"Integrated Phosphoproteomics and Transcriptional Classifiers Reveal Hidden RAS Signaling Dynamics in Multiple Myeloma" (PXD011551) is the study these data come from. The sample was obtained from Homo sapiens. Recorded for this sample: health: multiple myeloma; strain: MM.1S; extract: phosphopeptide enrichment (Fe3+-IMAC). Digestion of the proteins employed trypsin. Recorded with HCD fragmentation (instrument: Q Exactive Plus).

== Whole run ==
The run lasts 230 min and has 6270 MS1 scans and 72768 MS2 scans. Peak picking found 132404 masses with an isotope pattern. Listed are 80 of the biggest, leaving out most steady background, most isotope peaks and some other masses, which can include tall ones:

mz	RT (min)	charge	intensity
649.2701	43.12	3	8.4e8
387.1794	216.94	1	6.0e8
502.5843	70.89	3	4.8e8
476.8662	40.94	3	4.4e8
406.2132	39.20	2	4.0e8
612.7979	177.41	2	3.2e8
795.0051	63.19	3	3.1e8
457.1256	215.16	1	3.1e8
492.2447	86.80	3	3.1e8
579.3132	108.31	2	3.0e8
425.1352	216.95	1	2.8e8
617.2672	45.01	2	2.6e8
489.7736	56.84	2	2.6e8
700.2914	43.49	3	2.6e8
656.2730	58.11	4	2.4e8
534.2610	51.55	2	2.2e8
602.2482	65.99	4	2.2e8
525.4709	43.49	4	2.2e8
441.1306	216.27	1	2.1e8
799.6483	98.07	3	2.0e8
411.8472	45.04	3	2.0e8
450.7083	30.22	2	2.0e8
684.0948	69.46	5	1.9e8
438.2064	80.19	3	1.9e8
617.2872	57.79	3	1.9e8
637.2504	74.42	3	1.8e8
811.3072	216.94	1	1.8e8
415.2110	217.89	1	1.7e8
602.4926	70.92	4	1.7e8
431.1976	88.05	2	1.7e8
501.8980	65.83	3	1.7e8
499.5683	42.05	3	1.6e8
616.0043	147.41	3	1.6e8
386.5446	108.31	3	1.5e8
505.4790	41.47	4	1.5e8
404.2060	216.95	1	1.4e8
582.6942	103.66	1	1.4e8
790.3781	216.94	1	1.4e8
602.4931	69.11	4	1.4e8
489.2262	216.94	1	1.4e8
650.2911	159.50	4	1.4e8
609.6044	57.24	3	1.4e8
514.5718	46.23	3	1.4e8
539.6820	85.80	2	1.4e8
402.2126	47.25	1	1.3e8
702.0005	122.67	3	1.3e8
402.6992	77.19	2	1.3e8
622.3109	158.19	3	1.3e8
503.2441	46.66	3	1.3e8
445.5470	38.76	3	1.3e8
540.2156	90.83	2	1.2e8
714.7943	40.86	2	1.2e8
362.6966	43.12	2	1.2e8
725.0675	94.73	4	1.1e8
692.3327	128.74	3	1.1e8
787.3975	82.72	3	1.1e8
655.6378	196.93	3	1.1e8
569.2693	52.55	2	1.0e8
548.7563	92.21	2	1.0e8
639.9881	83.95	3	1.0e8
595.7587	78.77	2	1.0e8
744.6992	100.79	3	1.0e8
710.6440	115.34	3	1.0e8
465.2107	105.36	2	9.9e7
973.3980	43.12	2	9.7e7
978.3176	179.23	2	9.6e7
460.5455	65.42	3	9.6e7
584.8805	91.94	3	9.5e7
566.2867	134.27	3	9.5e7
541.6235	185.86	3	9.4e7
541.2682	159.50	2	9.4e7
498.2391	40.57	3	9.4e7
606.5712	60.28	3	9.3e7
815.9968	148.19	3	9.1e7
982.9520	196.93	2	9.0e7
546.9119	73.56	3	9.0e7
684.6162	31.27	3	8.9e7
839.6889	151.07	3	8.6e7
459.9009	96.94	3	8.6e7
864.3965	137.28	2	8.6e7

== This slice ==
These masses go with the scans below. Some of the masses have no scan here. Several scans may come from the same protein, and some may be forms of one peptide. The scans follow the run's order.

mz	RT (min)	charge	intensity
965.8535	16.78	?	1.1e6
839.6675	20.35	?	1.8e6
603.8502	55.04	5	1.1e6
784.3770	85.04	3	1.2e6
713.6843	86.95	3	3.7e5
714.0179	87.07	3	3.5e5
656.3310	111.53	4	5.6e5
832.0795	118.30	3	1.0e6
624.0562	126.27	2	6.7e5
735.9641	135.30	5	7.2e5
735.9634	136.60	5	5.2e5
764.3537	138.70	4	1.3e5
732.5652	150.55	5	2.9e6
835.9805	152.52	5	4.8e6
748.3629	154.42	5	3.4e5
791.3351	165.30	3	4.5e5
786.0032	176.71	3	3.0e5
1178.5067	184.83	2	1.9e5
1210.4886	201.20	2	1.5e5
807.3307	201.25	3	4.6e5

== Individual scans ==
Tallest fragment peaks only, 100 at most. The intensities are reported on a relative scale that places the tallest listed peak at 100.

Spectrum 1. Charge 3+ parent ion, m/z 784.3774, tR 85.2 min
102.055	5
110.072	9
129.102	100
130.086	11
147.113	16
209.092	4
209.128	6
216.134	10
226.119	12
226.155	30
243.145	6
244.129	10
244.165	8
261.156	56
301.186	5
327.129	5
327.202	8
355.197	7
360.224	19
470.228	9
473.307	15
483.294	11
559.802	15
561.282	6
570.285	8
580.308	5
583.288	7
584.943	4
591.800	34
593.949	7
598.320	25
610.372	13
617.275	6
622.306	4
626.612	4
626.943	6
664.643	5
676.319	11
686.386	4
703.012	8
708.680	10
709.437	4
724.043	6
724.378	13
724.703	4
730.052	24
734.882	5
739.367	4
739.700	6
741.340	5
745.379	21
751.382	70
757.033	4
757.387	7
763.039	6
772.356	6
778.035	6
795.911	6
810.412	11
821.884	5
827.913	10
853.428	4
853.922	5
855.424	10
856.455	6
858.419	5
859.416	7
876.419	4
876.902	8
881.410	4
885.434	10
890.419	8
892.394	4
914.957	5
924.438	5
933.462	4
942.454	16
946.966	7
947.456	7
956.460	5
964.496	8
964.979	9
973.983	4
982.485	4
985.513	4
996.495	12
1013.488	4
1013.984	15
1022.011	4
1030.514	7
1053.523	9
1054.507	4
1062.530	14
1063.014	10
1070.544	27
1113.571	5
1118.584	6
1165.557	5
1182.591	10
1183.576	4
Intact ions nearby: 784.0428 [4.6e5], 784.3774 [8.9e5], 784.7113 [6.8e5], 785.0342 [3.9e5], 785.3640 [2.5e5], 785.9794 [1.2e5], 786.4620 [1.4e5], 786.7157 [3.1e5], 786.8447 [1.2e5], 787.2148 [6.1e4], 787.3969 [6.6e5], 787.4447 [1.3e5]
Match: KPSGLN[Deamidated]GEAS[Phospho]KSQEM[Oxidation]VHLVNK picked at isotope +1
Probability: 90%
Lower-ranked matches: -
Protein: CD44 antigen (CD44, P16070)
Peak assignments: {"129.102": "y1-H2O", "751.382": "parent-H3PO4+++", "261.156": "y2", "591.800": "y10-H2O++", "226.155": "b2", "598.320": "b6", "360.224": "y3", "147.113": "y1", "473.307": "y4", "1062.530": "y20-H3PO4++", "610.372": "y5", "996.495": "b19-H3PO4++", "483.294": "b5", "130.086": "y1-NH3", "827.913": "y15-H3PO4++", "1182.591": "y10-H2O", "216.134": "int(KS)", "885.434": "y16-H3PO4++", "244.129": "y2-NH3", "855.424": "b9", "1053.523": "b20-H3PO4++", "110.072": "H immonium", "470.228": "int(PSGLN[Deamidated])", "890.419": "b17-H3PO4++", "327.202": "int(LVN)", "876.902": "y15++", "570.285": "b12-H3PO4++", "946.966": "b18-H3PO4++", "355.197": "int(PSGL)", "778.035": "parent-H2O+++", "243.145": "y2-H2O", "772.356": "b15-H3PO4++", "209.128": "b2-NH3", "924.438": "b10-H3PO4", "580.308": "b6-H2O", "821.884": "b16-H3PO4++", "1113.571": "y9", "734.882": "y13-H3PO4++", "741.340": "y20+++", "102.055": "E immonium", "985.513": "y8", "709.437": "y6", "1183.576": "y10-NH3"}

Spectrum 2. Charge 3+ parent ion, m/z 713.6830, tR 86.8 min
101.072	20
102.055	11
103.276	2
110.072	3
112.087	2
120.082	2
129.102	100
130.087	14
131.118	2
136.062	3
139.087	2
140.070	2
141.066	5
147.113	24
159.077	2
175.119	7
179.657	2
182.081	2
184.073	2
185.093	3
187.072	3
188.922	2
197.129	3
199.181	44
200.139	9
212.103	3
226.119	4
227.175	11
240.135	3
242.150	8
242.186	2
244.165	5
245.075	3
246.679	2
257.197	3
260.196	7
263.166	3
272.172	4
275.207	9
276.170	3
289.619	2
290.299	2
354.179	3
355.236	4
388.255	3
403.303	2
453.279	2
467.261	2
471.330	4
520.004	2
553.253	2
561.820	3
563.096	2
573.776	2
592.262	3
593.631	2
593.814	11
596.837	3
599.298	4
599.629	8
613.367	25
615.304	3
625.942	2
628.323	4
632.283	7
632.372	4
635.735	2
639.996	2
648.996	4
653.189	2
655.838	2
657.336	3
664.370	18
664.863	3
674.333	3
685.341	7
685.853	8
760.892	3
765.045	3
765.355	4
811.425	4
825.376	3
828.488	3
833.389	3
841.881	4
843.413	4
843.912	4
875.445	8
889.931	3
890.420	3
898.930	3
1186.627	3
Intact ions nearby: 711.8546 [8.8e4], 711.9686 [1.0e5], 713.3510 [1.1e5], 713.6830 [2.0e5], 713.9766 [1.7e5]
Match: LLQTTNNS[Phospho]PM[Oxidation]NSKPQQIK picked at isotope +1
Probability: 95%
Lower-ranked matches: -
Protein: GTP-binding protein 1 (GTPBP1, O00178)
Peak assignments: {"129.102": "y1-H2O", "199.181": "a2", "613.367": "y5", "147.113": "y1", "101.072": "Q immonium", "130.087": "y1-NH3", "227.175": "b2", "593.814": "y10++", "685.341": "y12-H3PO4++", "260.196": "y2", "843.912": "y15-H3PO4++ 13C", "841.881": "y14++", "355.236": "b3", "843.413": "y15-H3PO4++", "628.323": "y11-H3PO4++", "388.255": "y3", "1186.627": "y10", "354.179": "int(PQQ)", "561.820": "y10-CH4SO++", "828.488": "y7", "467.261": "int(PQQI)", "242.186": "y2-H2O"}

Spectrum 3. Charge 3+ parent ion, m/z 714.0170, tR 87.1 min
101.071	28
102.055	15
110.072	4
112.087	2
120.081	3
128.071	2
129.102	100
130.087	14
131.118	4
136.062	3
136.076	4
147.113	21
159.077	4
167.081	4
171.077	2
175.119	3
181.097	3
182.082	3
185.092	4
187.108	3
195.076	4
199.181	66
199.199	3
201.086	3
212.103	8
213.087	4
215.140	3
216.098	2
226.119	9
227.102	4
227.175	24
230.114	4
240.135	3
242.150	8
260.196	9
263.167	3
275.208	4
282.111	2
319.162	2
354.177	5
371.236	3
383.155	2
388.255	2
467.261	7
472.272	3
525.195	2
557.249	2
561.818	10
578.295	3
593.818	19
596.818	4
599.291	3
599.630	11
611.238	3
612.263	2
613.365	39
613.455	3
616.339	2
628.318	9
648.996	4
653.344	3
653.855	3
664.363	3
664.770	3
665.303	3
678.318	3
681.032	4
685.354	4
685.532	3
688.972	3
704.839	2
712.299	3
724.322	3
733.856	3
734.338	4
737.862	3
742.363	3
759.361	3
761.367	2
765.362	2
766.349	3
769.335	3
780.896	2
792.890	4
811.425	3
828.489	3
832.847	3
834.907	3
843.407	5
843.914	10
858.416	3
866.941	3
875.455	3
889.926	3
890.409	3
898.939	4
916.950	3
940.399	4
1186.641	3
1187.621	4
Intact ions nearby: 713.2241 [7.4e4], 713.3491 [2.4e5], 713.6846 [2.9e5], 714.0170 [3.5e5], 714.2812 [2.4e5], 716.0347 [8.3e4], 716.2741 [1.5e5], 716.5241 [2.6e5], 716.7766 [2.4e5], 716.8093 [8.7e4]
Match: LLQTTNNS[Phospho]PM[Oxidation]NSKPQQIK picked at isotope +2
Probability: 98%
Lower-ranked matches: -
Protein: GTP-binding protein 1 (GTPBP1, O00178)
Peak assignments: {"129.102": "y1-H2O", "199.181": "a2", "613.365": "y5", "101.071": "Q immonium", "227.175": "b2", "147.113": "y1", "593.818": "y10++", "130.087": "y1-NH3", "561.818": "y10-CH4SO++", "843.914": "y15-H3PO4++ 13C", "260.196": "y2", "628.318": "y11-H3PO4++", "467.261": "int(PQQI)", "354.177": "int(PQQ)", "843.407": "y15-H3PO4++", "685.354": "y12-H3PO4++", "792.890": "y14-H3PO4++", "734.338": "y12++", "742.363": "y13-H3PO4++", "828.489": "y7", "1186.641": "y10", "371.236": "y6++", "388.255": "y3"}

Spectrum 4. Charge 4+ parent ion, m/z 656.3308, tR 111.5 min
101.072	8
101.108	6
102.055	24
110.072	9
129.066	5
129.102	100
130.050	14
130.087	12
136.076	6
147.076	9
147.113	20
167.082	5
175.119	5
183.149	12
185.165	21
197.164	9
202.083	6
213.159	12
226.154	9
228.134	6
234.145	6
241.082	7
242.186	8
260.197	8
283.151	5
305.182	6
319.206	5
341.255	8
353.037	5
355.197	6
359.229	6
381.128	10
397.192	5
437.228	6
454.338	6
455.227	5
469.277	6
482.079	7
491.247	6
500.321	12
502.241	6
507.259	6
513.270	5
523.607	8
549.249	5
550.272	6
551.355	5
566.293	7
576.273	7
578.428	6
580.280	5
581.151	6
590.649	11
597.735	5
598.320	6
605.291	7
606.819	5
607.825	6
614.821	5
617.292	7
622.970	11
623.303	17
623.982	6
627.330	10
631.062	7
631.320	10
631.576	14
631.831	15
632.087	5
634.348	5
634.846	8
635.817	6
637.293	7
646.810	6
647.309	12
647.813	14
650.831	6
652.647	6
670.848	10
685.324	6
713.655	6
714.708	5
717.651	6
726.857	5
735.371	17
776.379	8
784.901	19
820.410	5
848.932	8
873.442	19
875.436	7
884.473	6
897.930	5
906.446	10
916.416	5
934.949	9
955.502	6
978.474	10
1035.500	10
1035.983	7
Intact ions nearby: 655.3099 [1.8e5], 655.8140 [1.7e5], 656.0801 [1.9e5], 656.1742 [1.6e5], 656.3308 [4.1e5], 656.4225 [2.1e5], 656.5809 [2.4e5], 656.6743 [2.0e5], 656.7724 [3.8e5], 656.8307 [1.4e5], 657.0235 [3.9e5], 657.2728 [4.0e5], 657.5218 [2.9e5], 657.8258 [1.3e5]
Match: KLVINSGN[Deamidated]GAVEDRKPS[Phospho]GLNGEASK picked at isotope +1
Probability: 90%
Lower-ranked matches: -
Protein: CD44 antigen (CD44, P16070)
Peak assignments: {"129.102": "y1-H2O", "102.055": "E immonium", "147.113": "y1", "784.901": "y15-H3PO4++", "735.371": "y14-H3PO4++", "130.087": "y1-NH3", "1035.500": "y21-H3PO4++", "978.474": "y20-H3PO4++", "906.446": "y18-H3PO4++", "670.848": "y13-H3PO4++", "934.949": "y19-H3PO4++", "848.932": "y17-H3PO4++", "242.186": "b2", "341.255": "b3", "637.293": "y18+++", "605.291": "y6", "234.145": "y2", "101.108": "a1", "454.338": "b4", "491.247": "y5", "228.134": "int(GAV)", "305.182": "y3", "319.206": "b6-H2O++", "897.930": "y17++", "551.355": "b5-NH3"}

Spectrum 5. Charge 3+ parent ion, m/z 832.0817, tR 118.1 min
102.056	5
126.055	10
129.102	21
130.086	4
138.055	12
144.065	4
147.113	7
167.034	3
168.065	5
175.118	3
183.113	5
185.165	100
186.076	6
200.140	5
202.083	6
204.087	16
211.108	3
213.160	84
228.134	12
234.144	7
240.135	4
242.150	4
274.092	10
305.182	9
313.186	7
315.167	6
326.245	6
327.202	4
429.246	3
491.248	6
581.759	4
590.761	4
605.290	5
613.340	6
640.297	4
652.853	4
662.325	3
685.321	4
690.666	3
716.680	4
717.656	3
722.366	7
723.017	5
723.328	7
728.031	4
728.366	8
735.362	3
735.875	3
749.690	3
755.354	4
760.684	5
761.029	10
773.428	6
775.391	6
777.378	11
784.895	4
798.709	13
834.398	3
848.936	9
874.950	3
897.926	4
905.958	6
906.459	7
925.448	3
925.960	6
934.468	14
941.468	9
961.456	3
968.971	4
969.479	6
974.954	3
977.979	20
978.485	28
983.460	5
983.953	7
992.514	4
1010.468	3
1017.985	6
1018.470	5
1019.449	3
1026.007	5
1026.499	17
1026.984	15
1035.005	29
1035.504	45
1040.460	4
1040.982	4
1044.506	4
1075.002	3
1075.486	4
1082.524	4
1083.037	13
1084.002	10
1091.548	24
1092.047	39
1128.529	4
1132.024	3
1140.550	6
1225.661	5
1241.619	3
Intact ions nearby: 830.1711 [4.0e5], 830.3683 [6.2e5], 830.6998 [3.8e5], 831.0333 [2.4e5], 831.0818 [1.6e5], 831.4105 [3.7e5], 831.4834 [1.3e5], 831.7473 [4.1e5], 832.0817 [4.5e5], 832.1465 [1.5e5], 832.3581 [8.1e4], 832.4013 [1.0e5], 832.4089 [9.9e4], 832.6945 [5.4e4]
Match: LVINSGNGAVEDRKPS[Phospho]GLNGEASK picked at isotope +2
Probability: 99%
Lower-ranked matches: -
Protein: CD44 antigen (CD44, P16070)
Peak assignments: {"185.165": "a2", "213.160": "b2", "1035.504": "y21-H3PO4++ 13C", "1092.047": "y22-H3PO4++ 13C", "1035.005": "y21-H3PO4++", "978.485": "y20-H3PO4++ 13C", "1091.548": "y22-H3PO4++", "129.102": "y1-H2O", "977.979": "y20-H3PO4++", "1026.984": "y20++", "934.468": "y19-H3PO4++", "228.134": "int(IN)", "1084.002": "y21++", "305.182": "y3", "941.468": "y10-H3PO4", "848.936": "y17-H3PO4++", "906.459": "y18-H3PO4++ 13C", "983.953": "y19++ 13C", "234.144": "y2", "147.113": "y1", "1140.550": "y22++", "315.167": "int(INS)", "1017.985": "y20-H2O++", "905.958": "y18-H3PO4++", "326.245": "b3", "491.248": "y5", "202.083": "int(NS)", "613.340": "y12-H3PO4++", "775.391": "y8", "102.056": "E immonium", "605.290": "y6", "200.140": "int(IN-CO)", "1225.661": "y12-H3PO4", "1018.470": "y20-NH3++", "983.460": "y19++", "1075.486": "y21-NH3++", "784.895": "y15-H3PO4++", "130.086": "y1-NH3", "897.926": "y17++", "327.202": "int(VIN)", "974.954": "y19-NH3++", "1132.024": "y22-NH3++", "1075.002": "y21-H2O++", "662.325": "y12++", "735.362": "y14-H3PO4++"}

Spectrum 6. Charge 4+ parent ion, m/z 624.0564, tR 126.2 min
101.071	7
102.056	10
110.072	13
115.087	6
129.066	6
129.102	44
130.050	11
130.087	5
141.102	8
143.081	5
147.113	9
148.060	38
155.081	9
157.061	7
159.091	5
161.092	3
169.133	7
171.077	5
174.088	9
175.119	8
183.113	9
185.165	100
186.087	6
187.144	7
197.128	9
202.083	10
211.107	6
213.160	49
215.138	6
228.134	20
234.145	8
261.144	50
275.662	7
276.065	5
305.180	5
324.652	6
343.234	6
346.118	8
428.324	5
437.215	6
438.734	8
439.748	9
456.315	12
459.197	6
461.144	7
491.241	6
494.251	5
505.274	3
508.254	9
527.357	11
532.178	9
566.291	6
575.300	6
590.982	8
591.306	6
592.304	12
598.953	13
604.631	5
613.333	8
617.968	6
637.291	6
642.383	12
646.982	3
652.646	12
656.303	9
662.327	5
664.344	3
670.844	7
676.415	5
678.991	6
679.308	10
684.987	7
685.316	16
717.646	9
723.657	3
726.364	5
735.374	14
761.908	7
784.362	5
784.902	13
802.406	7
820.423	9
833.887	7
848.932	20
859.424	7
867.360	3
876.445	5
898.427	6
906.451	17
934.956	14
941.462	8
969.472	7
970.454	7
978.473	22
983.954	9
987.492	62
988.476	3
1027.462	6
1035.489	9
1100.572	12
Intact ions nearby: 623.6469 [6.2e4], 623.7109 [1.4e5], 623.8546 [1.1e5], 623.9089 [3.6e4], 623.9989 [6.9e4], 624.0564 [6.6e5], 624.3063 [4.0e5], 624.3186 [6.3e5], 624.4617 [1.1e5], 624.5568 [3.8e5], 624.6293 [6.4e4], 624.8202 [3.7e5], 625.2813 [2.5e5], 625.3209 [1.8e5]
Match: LVINSGN[Deamidated]GAVEDRKPS[Phospho]GLNGEASK
Probability: 90%
Lower-ranked matches: -
Protein: CD44 antigen (CD44, P16070)
Peak assignments: {"185.165": "a2", "213.160": "b2", "129.102": "y1-H2O", "978.473": "y20-H3PO4++", "228.134": "int(GAV)", "848.932": "y17-H3PO4++", "906.451": "y18-H3PO4++", "685.316": "y20+++", "934.956": "y19-H3PO4++", "735.374": "y14-H3PO4++", "784.902": "y15-H3PO4++", "598.953": "y17+++", "102.056": "E immonium", "147.113": "y1", "983.954": "y19++", "656.303": "y19+++", "820.423": "y16-H3PO4++", "1035.489": "y21-H3PO4++", "234.145": "y2", "941.462": "y10-H3PO4", "613.333": "y12-H3PO4++", "833.887": "y15++", "670.844": "y13-H3PO4++", "1027.462": "y20++", "491.241": "y5", "637.291": "y18+++", "305.180": "y3", "662.327": "y12++", "784.362": "y14++", "130.087": "y1-NH3"}

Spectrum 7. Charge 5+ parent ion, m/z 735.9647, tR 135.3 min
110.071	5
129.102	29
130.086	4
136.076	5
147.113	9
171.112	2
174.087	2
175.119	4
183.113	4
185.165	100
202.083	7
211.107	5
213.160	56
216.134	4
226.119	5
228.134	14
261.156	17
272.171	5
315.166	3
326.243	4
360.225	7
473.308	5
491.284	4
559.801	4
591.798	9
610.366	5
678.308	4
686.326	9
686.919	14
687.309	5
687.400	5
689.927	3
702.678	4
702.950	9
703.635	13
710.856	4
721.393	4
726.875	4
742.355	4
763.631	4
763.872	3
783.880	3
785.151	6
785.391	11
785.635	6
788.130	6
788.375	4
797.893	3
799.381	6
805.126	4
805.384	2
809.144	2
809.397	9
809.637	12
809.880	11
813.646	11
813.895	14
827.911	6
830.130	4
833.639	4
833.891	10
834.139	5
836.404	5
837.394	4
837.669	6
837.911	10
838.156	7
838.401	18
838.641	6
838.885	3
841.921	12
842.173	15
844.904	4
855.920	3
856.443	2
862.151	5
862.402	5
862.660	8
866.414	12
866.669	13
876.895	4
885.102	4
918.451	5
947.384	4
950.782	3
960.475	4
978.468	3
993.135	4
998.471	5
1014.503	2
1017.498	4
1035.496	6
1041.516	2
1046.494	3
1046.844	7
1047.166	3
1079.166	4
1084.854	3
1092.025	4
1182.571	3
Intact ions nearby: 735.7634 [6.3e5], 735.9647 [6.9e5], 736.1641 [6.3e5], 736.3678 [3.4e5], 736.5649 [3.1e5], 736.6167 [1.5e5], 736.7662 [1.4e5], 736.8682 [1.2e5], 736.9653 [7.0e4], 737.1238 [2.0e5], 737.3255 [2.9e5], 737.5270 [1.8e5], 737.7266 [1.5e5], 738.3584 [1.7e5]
Match: LVINSGNGAVEDRKPSGLN[Deamidated]GEAS[Phospho]KSQEM[Oxidation]VHLVNK picked at isotope +1
Probability: 45%
Lower-ranked matches: LVINSGN[Deamidated]GAVEDRKPSGLNGEAS[Phospho]KSQEM[Oxidation]VHLVNK picked at isotope +1 - 20%; LVINSGNGAVEDRKPSGLNGEASKS[Phospho]QEM[Oxidation]VHLVNK picked at isotope +2 - 15%; LVIN[Deamidated]SGNGAVEDRKPSGLNGEAS[Phospho]KSQEM[Oxidation]VHLVNK picked at isotope +1 - 5%
Protein: CD44 antigen (CD44, P16070)
Peak assignments, assuming the first: {"185.165": "a2", "213.160": "b2", "129.102": "y1-H2O", "261.156": "y2", "228.134": "int(GAV)", "591.798": "y10-H2O++", "147.113": "y1", "360.225": "y3", "827.911": "y15-H3PO4++", "610.366": "y5", "473.308": "y4", "110.071": "H immonium", "876.895": "y15++", "1079.166": "y30+++", "130.086": "y1-NH3", "993.135": "y27+++", "844.904": "y15-CH4SO++", "326.243": "b3", "315.166": "int(INS)", "783.880": "y13++"}

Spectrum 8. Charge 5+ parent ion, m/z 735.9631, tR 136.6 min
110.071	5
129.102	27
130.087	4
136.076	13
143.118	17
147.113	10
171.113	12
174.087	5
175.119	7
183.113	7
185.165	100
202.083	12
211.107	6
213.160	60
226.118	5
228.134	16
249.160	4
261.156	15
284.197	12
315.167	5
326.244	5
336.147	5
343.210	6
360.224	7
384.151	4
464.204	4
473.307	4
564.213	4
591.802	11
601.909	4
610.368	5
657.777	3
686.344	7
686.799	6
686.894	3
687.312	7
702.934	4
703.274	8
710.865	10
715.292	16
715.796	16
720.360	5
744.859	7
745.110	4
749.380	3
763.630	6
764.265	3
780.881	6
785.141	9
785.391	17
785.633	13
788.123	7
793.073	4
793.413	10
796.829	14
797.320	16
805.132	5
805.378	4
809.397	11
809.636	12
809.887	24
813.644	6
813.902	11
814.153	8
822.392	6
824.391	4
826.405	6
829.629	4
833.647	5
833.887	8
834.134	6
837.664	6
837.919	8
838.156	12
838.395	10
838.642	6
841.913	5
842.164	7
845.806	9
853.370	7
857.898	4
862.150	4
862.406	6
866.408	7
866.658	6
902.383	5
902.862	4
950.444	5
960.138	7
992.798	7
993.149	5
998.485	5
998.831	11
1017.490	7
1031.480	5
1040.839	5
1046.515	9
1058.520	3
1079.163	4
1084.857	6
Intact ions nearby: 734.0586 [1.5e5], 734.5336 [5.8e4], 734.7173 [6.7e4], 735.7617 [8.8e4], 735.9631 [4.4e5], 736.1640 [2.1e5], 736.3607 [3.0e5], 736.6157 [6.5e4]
Match: LVINSGN[Deamidated]GAVEDRKPSGLNGEAS[Phospho]KSQEM[Oxidation]VHLVNK picked at isotope +1
Probability: 40%
Lower-ranked matches: LVINSGNGAVEDRKPSGLN[Deamidated]GEAS[Phospho]KSQEM[Oxidation]VHLVNK picked at isotope +1 - 20%; LVINSGNGAVEDRKPSGLNGEASKS[Phospho]QEM[Oxidation]VHLVNK picked at isotope +2 - 10%; LVIN[Deamidated]SGNGAVEDRKPSGLNGEAS[Phospho]KSQEM[Oxidation]VHLVNK picked at isotope +1 - 10%
Protein: CD44 antigen (CD44, P16070)
Peak assignments, assuming the first: {"185.165": "a2", "213.160": "b2", "129.102": "y1-H2O", "228.134": "int(GAV)", "261.156": "y2", "591.802": "y10-H2O++", "147.113": "y1", "1046.515": "b21-NH3++", "360.224": "y3", "110.071": "H immonium", "326.244": "b3", "315.167": "int(INS)", "610.368": "y5", "473.307": "y4", "130.087": "y1-NH3"}

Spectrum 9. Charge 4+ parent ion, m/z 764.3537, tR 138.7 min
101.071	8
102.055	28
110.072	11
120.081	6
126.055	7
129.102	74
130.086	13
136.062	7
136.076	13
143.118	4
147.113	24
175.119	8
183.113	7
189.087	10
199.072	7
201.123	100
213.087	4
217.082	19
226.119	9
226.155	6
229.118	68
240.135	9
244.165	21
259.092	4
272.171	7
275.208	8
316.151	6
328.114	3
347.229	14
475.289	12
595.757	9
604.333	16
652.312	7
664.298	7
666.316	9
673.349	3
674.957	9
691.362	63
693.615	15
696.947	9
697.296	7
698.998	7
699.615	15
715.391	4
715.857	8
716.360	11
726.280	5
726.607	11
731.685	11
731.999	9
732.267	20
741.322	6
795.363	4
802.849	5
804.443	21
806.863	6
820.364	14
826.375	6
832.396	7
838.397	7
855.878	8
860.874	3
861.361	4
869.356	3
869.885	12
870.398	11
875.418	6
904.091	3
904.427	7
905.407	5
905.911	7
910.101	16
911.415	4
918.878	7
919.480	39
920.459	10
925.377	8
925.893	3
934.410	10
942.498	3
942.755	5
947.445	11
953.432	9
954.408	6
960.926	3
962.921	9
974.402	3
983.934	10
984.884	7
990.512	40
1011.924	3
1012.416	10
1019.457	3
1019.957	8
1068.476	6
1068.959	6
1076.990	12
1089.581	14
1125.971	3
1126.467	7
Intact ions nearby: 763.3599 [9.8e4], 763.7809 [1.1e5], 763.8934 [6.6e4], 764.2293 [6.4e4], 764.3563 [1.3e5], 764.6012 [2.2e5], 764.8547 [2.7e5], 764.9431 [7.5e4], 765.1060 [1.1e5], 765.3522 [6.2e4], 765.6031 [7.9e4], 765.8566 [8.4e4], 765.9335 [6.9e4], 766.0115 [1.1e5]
Match: VESEES[Phospho]GDEEGKKHSSGIVADLSEQSLK
Probability: 40%
Lower-ranked matches: VESEESGDEEGKKHSS[Phospho]GIVADLSEQSLK - 25%; VESEESGDEEGKKHS[Phospho]SGIVADLSEQSLK - 20%
The site of the modification is ambiguous.
Protein: Protein phosphatase 1 regulatory subunit 7 (PPP1R7, Q15435)
Peak assignments, assuming the first: {"201.123": "a2", "129.102": "y1-H2O", "229.118": "b2", "691.362": "y6", "990.512": "y9", "919.480": "y8", "102.055": "E immonium", "147.113": "y1", "804.443": "y7", "217.082": "int(ES)", "604.333": "y5", "347.229": "y3", "1089.581": "y10", "130.086": "y1-NH3", "475.289": "y4", "1076.990": "b21-H3PO4++", "110.072": "H immonium", "934.410": "b18-H3PO4++", "189.087": "int(ES-CO)", "101.071": "Q immonium", "199.072": "int(ES-H2O)", "1126.467": "b21++ 13C", "316.151": "b3", "942.755": "y26+++", "259.092": "int(EE)", "673.349": "y6-H2O", "1125.971": "b21++", "974.402": "b18-H2O++"}

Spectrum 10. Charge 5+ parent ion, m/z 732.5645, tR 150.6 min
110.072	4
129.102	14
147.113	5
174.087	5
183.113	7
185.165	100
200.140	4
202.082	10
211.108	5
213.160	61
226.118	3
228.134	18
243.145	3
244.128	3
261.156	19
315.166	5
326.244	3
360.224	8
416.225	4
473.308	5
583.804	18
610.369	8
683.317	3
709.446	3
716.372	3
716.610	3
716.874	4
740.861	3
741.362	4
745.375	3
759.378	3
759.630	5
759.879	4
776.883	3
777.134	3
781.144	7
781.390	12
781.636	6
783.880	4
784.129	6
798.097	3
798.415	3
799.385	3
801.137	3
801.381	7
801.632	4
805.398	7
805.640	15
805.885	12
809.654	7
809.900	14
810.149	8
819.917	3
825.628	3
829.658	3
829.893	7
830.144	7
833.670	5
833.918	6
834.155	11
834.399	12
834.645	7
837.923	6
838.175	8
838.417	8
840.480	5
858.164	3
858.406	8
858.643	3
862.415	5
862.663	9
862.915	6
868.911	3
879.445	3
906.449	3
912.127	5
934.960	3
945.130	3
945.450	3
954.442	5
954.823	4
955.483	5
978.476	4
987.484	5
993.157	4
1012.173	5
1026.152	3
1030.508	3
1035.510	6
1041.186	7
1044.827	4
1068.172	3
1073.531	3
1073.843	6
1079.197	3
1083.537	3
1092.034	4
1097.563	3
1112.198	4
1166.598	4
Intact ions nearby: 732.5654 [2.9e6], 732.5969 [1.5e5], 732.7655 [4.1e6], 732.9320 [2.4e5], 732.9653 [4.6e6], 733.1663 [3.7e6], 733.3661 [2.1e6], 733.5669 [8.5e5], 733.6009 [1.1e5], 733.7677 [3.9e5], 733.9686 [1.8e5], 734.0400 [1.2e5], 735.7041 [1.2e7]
Match: LVINSGNGAVEDRKPSGLNGEASKS[Phospho]QEMVHLVNK picked at isotope +1
Probability: 55%
Lower-ranked matches: LVINSGNGAVEDRKPSGLN[Deamidated]GEAS[Phospho]KSQEMVHLVNK - 25%; LVINSGN[Deamidated]GAVEDRKPSGLNGEAS[Phospho]KSQEMVHLVNK - 5%
Protein: CD44 antigen (CD44, P16070)
Peak assignments, assuming the first: {"185.165": "a2", "213.160": "b2", "261.156": "y2", "228.134": "int(GAV)", "583.804": "y10-H3PO4++", "129.102": "y1-H2O", "610.369": "y5", "360.224": "y3", "473.308": "y4", "987.484": "y27+++", "315.166": "int(INS)", "147.113": "y1", "840.480": "y7", "1166.598": "y10-H3PO4", "110.072": "H immonium", "326.244": "b3", "819.917": "y15-H3PO4++", "243.145": "y2-H2O", "709.446": "y6", "868.911": "y15++", "244.128": "y2-NH3"}

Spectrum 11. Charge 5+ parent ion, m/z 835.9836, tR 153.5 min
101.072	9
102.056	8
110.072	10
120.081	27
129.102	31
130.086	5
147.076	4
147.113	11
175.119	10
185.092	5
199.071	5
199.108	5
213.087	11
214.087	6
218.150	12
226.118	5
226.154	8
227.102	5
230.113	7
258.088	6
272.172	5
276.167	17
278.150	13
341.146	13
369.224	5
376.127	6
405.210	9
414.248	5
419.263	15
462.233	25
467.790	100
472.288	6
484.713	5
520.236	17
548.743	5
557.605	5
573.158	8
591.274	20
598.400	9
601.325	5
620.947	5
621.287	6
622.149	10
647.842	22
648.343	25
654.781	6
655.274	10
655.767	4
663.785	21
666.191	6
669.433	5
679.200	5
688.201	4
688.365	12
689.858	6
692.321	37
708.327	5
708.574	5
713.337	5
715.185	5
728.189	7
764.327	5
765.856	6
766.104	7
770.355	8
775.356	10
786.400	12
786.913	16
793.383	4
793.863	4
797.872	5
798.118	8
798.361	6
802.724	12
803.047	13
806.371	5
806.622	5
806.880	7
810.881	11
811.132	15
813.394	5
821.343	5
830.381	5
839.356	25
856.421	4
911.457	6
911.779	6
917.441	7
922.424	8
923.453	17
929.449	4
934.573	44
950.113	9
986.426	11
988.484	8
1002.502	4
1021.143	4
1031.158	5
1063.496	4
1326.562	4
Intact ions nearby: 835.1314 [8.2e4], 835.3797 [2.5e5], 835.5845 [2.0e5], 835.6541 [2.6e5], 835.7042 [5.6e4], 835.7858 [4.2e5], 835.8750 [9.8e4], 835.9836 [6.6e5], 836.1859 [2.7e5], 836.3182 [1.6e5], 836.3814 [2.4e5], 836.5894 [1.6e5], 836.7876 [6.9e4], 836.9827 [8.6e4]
Match: KPS[Phospho]GLNGEASKSQEMVHLVNKESSETPDQFM[Oxidation]TADETR picked at isotope +2
Probability: 45%
Lower-ranked matches: KPSGLNGEAS[Phospho]KSQEMVHLVNKESSETPDQFM[Oxidation]TADETR picked at isotope +2 - 35%
The site of the modification is ambiguous.
Protein: CD44 antigen (CD44, P16070), if the peptide is right
Peak assignments, assuming the first: {"692.321": "y6", "120.081": "F immonium", "462.233": "b10-H3PO4++", "839.356": "y7", "663.785": "y11++", "591.274": "y5", "923.453": "b10-H3PO4", "520.236": "y4", "276.167": "y2", "341.146": "int(PDQ)", "986.426": "y8", "775.356": "y7-CH4SO", "175.119": "y1", "110.072": "H immonium", "655.274": "y11-NH3++", "950.113": "b26+++", "405.210": "y3", "101.072": "Q immonium", "102.056": "E immonium", "226.154": "b2", "922.424": "y8-CH4SO", "621.287": "b17+++ 13C", "376.127": "b3-NH3", "654.781": "y11-H2O++", "813.394": "b16-H3PO4++", "548.743": "y9-H2O++", "484.713": "y8-H2O++", "620.947": "b17+++", "821.343": "y7-H2O", "1326.562": "y11", "1063.496": "b29+++"}

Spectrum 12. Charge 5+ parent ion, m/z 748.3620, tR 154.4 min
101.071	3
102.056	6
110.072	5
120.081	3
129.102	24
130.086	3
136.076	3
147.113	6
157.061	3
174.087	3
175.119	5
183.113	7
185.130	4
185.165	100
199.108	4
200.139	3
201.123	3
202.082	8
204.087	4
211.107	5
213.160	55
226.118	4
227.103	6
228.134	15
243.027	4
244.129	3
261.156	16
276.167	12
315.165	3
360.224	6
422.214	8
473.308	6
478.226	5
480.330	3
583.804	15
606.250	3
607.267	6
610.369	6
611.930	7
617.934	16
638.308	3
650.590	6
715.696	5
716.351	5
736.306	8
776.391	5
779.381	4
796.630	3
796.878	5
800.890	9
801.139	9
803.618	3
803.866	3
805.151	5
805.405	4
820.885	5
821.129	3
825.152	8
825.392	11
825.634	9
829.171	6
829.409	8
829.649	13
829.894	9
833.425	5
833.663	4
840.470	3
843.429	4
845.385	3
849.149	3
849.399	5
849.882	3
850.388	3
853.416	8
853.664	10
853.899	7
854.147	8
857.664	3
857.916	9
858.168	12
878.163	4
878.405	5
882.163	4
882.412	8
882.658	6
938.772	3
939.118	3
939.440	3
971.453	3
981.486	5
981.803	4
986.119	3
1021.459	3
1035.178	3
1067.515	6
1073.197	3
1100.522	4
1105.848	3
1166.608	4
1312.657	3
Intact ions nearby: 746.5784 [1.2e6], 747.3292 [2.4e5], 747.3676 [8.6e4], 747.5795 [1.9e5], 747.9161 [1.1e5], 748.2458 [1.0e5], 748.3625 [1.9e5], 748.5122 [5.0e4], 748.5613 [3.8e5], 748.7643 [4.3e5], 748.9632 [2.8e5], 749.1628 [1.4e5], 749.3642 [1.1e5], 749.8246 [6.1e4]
Match: LVINS[Phospho]GNGAVEDRKPSGLNGEASKS[Phospho]QEMVHLVNK
Probability: 30%
Lower-ranked matches: LVINSGNGAVEDRKPSGLNGEAS[Phospho]KS[Phospho]QEMVHLVNK - 15%; LVINSGNGAVEDRKPS[Phospho]GLNGEASKS[Phospho]QEMVHLVNK - 15%
The site of the modification is ambiguous.
Protein: CD44 antigen (CD44, P16070), if the peptide is right
Peak assignments, assuming the first: {"185.165": "a2", "213.160": "b2", "129.102": "y1-H2O", "261.156": "y2", "228.134": "int(GAV)", "583.804": "y10-H3PO4++", "360.224": "y3", "610.369": "y5", "473.308": "y4", "102.056": "E immonium", "147.113": "y1", "110.072": "H immonium", "1166.608": "y10-H3PO4", "101.071": "Q immonium", "130.086": "y1-NH3", "840.470": "y7", "244.129": "y2-NH3"}

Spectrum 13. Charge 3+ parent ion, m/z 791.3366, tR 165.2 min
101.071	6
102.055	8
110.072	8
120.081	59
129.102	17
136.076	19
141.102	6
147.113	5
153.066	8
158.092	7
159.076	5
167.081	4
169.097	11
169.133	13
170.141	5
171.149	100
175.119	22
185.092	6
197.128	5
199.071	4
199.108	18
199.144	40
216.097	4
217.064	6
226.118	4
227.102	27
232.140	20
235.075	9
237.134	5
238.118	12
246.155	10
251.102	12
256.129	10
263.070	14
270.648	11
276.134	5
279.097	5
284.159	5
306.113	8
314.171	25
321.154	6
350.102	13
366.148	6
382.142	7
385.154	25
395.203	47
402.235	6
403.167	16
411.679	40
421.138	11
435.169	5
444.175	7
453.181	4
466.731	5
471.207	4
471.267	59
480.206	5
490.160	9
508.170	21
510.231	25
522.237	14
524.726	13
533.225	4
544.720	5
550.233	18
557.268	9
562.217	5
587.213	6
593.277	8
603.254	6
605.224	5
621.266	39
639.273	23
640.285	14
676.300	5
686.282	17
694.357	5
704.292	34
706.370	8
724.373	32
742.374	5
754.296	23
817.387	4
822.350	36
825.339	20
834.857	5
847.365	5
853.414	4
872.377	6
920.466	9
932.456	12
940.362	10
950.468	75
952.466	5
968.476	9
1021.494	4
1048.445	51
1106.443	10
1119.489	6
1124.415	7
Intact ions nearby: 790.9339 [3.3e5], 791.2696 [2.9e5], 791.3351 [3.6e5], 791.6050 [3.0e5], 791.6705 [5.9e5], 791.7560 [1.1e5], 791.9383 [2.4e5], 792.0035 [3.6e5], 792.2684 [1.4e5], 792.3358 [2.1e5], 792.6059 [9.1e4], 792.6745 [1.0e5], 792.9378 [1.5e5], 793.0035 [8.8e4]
Match: SAM[Oxidation]DSPVPASM[Oxidation]FAPEPSS[Phospho]PGAAR
Probability: 90%
Lower-ranked matches: SAM[Oxidation]DSPVPASM[Oxidation]FAPEPS[Phospho]SPGAAR - 5%
The site of the modification is ambiguous.
Protein: GTP-binding protein 1 (GTPBP1, O00178)
Peak assignments, assuming the first: {"950.468": "y10-H3PO4", "120.081": "F immonium", "471.267": "y5", "1048.445": "y10", "411.679": "y8++", "621.266": "int(PASM[Oxidation]FA)", "822.350": "y8", "704.292": "b7", "724.373": "y8-H3PO4", "175.119": "y1", "508.170": "b5", "550.233": "int(PASM[Oxidation]F)", "686.282": "b7-H2O", "403.167": "y8-NH3++", "524.726": "y10++", "350.102": "int(M[Oxidation]DS)", "238.118": "int(PAS-H2O)", "270.648": "y6-H3PO4++", "421.138": "b4", "1106.443": "b11", "256.129": "int(PAS)", "246.155": "y2", "490.160": "b5-H2O", "102.055": "E immonium", "306.113": "b3", "382.142": "int(SM[Oxidation]F)", "158.092": "y1-NH3", "444.175": "b5-CH4SO", "366.148": "int(M[Oxidation]FA)", "587.213": "b6-H2O", "1119.489": "y11", "872.377": "b9", "605.224": "b6", "159.076": "b2", "284.159": "int(SPV)", "834.857": "y16++", "676.300": "a7", "853.414": "y9-H3PO4", "453.181": "int(ASM[Oxidation]F)", "226.118": "int(PGA)"}

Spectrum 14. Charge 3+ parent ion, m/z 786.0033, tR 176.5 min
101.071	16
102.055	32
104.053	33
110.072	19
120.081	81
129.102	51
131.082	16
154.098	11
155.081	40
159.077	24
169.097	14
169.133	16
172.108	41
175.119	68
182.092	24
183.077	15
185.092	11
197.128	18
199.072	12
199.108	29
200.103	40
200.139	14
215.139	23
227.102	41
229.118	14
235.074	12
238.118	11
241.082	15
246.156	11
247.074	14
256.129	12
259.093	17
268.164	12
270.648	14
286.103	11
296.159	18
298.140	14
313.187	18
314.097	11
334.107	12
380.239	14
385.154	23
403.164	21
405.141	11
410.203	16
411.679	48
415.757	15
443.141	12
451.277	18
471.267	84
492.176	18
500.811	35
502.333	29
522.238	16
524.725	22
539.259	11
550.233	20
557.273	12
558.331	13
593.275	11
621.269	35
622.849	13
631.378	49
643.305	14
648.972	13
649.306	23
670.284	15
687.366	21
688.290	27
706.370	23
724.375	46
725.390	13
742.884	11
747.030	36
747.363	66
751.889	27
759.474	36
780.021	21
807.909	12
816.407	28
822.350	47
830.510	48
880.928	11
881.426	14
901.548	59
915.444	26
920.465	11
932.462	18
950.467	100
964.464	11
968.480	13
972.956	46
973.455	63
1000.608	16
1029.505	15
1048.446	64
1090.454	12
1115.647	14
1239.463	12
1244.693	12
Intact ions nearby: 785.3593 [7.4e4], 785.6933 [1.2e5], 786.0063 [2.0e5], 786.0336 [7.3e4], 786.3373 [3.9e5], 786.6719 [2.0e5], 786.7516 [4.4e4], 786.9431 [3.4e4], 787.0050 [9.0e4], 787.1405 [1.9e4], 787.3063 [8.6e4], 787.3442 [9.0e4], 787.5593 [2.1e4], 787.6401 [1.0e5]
Against scan 13, the neutral mass is about 16.00 Da lighter. Shared peaks include that scan's b2, y1, y2, y5, y8, y8++, y10 and y10++. Moved by the same mass: scan 13's b4 to 405.141, b5 to 492.176, b7 to 688.290, b11 to 1090.454.
Match: SAMDSPVPASM[Oxidation]FAPEPSS[Phospho]PGAAR
Probability: 95%
Lower-ranked matches: SAMDSPVPASM[Oxidation]FAPEPS[Phospho]SPGAAR - 5%
The site of the modification is ambiguous.
Protein: GTP-binding protein 1 (GTPBP1, O00178)
Peak assignments, assuming the first: {"950.467": "y10-H3PO4", "471.267": "y5", "120.081": "F immonium", "175.119": "y1", "1048.446": "y10", "411.679": "y8++", "822.350": "y8", "724.375": "y8-H3PO4", "200.103": "int(GAA)", "621.269": "int(PASM[Oxidation]FA)", "104.053": "M immonium", "102.055": "E immonium", "688.290": "b7", "159.077": "b2", "524.725": "y10++", "403.164": "y8-NH3++", "550.233": "int(PASM[Oxidation]F)", "492.176": "b5", "131.082": "a2", "670.284": "b7-H2O", "270.648": "y6-H3PO4++", "298.140": "int(APE)", "334.107": "int(MDS)", "256.129": "int(PAS)", "268.164": "int(VPA)", "1090.454": "b11", "246.156": "y2", "405.141": "b4", "238.118": "int(PAS-H2O)"}

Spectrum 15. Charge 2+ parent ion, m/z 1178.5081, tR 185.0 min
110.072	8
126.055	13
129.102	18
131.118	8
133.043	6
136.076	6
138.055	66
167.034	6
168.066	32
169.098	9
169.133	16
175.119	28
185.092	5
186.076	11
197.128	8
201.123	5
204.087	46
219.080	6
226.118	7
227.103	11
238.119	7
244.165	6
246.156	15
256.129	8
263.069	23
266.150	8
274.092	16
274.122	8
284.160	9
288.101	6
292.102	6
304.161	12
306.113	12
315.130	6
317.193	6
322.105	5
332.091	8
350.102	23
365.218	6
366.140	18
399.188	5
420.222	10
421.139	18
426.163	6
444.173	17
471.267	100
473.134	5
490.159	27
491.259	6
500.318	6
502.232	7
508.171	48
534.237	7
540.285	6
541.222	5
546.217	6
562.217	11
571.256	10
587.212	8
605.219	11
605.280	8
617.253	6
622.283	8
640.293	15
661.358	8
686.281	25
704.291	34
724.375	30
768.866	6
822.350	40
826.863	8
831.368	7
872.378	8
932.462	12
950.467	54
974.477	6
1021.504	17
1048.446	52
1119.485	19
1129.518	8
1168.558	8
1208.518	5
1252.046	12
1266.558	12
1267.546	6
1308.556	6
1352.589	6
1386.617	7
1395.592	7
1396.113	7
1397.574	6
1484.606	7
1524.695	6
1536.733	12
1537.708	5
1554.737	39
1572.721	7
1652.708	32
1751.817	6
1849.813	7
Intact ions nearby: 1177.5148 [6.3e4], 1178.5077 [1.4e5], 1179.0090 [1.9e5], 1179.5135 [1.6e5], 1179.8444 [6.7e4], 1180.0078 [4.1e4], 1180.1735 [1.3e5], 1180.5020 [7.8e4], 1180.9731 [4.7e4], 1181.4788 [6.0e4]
The same neutral mass as scan 14, at another charge, but 8 min later. A modification may sit on another residue here, which would move the fragments between the two sites. Shared peaks include that scan's y1, y2, y5, y8 and y10.
Match: SAM[Oxidation]DSPVPASMFAPEPSS[Phospho]PGAAR
Probability: 95%
Lower-ranked matches: -
Protein: GTP-binding protein 1 (GTPBP1, O00178)
Peak assignments: {"471.267": "y5", "950.467": "y10-H3PO4", "1048.446": "y10", "508.171": "b5", "822.350": "y8", "1554.737": "y16-H3PO4", "704.291": "b7", "1652.708": "y16", "724.375": "y8-H3PO4", "175.119": "y1", "490.159": "b5-H2O", "686.281": "b7-H2O", "350.102": "int(M[Oxidation]DS)", "263.069": "int(M[Oxidation]D)", "1119.485": "y11", "421.139": "b4", "1021.504": "y11-H3PO4", "444.173": "b5-CH4SO", "169.133": "int(PV-CO)", "640.293": "b7-CH4SO", "246.156": "y2", "306.113": "b3", "1266.558": "y12", "605.219": "b6", "227.103": "int(PE)", "169.098": "int(PA)", "284.160": "int(SPV)", "587.212": "b6-H2O", "332.091": "int(M[Oxidation]DS-H2O)", "256.129": "int(PAS)", "197.128": "int(PV)", "1129.518": "parent-H3PO4++", "826.863": "y16++", "872.378": "b9", "266.150": "int(SPV-H2O)", "1168.558": "y12-H3PO4", "534.237": "int(PASMF)", "238.119": "int(PAS-H2O)", "1484.606": "y14", "226.118": "int(PGA)", "365.218": "int(PVPA)", "317.193": "y3", "219.080": "int(AM[Oxidation])", "1308.556": "b13", "288.101": "b3-H2O", "540.285": "y6-H3PO4", "1397.574": "y13", "541.222": "b6-CH4SO", "399.188": "int(DSPV)", "185.092": "int(SP)"}

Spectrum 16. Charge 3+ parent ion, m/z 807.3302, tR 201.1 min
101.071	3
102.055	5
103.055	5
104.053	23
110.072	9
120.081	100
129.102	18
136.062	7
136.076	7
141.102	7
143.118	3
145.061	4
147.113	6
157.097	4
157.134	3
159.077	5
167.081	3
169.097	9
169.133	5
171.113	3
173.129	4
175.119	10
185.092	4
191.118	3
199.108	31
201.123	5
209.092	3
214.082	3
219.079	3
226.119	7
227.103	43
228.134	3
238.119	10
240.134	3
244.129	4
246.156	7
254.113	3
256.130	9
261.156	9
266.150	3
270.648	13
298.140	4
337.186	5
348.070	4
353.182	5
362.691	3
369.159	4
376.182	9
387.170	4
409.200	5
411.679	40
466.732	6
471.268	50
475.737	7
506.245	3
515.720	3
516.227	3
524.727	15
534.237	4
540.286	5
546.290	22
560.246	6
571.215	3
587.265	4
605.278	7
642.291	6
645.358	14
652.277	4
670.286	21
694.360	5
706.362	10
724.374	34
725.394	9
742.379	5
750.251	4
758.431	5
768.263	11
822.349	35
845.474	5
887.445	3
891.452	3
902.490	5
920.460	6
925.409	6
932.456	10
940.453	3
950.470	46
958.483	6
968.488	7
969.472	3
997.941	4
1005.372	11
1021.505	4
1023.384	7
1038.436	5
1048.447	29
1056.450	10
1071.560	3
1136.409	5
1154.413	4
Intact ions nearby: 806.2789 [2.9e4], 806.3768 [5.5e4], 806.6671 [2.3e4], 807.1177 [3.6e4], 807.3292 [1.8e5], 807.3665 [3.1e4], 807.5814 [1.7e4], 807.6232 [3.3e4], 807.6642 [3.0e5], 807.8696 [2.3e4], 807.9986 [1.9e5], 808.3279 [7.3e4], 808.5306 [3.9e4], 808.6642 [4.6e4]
Relative to scan 13, this peptide measures about 47.98 Da heavier. Recurring here: scan 13's b2, y1, y2, y5, y8, y8++, y10 and y10++.
Match: SAMDS[Phospho]PVPASMFAPEPSS[Phospho]PGAAR
Probability: 98%
Lower-ranked matches: -
Protein: GTP-binding protein 1 (GTPBP1, O00178)
Peak assignments: {"120.081": "F immonium", "471.268": "y5", "950.470": "y10-H3PO4", "227.103": "int(PE)", "411.679": "y8++", "822.349": "y8", "724.374": "y8-H3PO4", "199.108": "int(PE-CO)", "1048.447": "y10", "104.053": "M immonium", "670.286": "b7-H3PO4", "524.727": "y10++", "270.648": "y6-H3PO4++", "1005.372": "b10-H2O", "768.263": "b7", "238.119": "int(PAS-H2O)", "1056.450": "b11-H3PO4", "175.119": "y1", "256.130": "int(PAS)", "169.097": "int(PA)", "605.278": "int(PASMFA)", "1023.384": "b10", "246.156": "y2", "226.119": "int(PGA)", "141.102": "int(PA-CO)", "475.737": "y10-H3PO4++", "560.246": "y11++", "925.409": "b10-H3PO4", "1136.409": "b11-H2O", "102.055": "E immonium", "159.077": "b2", "540.286": "y6-H3PO4", "1021.505": "y11-H3PO4", "534.237": "int(PASMF)", "387.170": "int(PASM)", "185.092": "int(PS)", "298.140": "int(APE)", "157.097": "int(PS-CO)", "750.251": "b7-H2O", "209.092": "int(PE-H2O)", "167.081": "int(PS-H2O)", "219.079": "int(SM)", "571.215": "b6-H3PO4", "515.720": "y10-H2O++", "362.691": "y8-H3PO4++"}

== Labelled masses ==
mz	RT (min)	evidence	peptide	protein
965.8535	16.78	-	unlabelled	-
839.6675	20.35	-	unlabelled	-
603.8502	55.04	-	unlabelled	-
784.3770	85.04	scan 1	KPSGLN[Deamidated]GEAS[Phospho]KSQEM[Oxidation]VHLVNK picked at isotope +1	CD44
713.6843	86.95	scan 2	LLQTTNNS[Phospho]PM[Oxidation]NSKPQQIK picked at isotope +1	GTPBP1
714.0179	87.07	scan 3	LLQTTNNS[Phospho]PM[Oxidation]NSKPQQIK picked at isotope +2	GTPBP1
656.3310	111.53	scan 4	KLVINSGN[Deamidated]GAVEDRKPS[Phospho]GLNGEASK picked at isotope +1	CD44
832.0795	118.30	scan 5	LVINSGNGAVEDRKPS[Phospho]GLNGEASK picked at isotope +2	CD44
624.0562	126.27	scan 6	LVINSGN[Deamidated]GAVEDRKPS[Phospho]GLNGEASK	CD44
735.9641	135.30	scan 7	LVINSGNGAVEDRKPSGLN[Deamidated]GEAS[Phospho]KSQEM[Oxidation]VHLVNK picked at isotope +1 (modification uncertain)	CD44
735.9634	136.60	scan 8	LVINSGN[Deamidated]GAVEDRKPSGLNGEAS[Phospho]KSQEM[Oxidation]VHLVNK picked at isotope +1 (modification uncertain)	CD44
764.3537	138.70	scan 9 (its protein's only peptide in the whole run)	VESEES[Phospho]GDEEGKKHSSGIVADLSEQSLK (site uncertain)	PPP1R7 (rests on one peptide)
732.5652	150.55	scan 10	LVINSGNGAVEDRKPSGLNGEASKS[Phospho]QEMVHLVNK picked at isotope +1 (modification uncertain)	CD44
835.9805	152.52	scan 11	KPS[Phospho]GLNGEASKSQEMVHLVNKESSETPDQFM[Oxidation]TADETR picked at isotope +2 (only a guess)	CD44, if the peptide is right
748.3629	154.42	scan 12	LVINS[Phospho]GNGAVEDRKPSGLNGEASKS[Phospho]QEMVHLVNK (only a guess)	CD44, if the peptide is right
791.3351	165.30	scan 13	SAM[Oxidation]DSPVPASM[Oxidation]FAPEPSS[Phospho]PGAAR (site uncertain)	GTPBP1
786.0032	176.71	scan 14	SAMDSPVPASM[Oxidation]FAPEPSS[Phospho]PGAAR (site uncertain)	GTPBP1
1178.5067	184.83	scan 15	SAM[Oxidation]DSPVPASMFAPEPSS[Phospho]PGAAR	GTPBP1
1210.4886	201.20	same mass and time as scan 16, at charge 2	SAMDS[Phospho]PVPASMFAPEPSS[Phospho]PGAAR	GTPBP1
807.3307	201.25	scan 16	SAMDS[Phospho]PVPASMFAPEPSS[Phospho]PGAAR	GTPBP1

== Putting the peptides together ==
- Scans 1, 4, 5, 6, 7, 8 and 10: 4 peptides of CD44 antigen (CD44, P16070). These scans cover residues 681-715 of its 742 residues. Scans 11 and 12 may belong here too.
- Scans 2, 3, 13, 14, 15 and 16: 2 peptides of GTP-binding protein 1 (GTPBP1, O00178). These scans cover residues 8-30 and 573-590 of its 669 residues.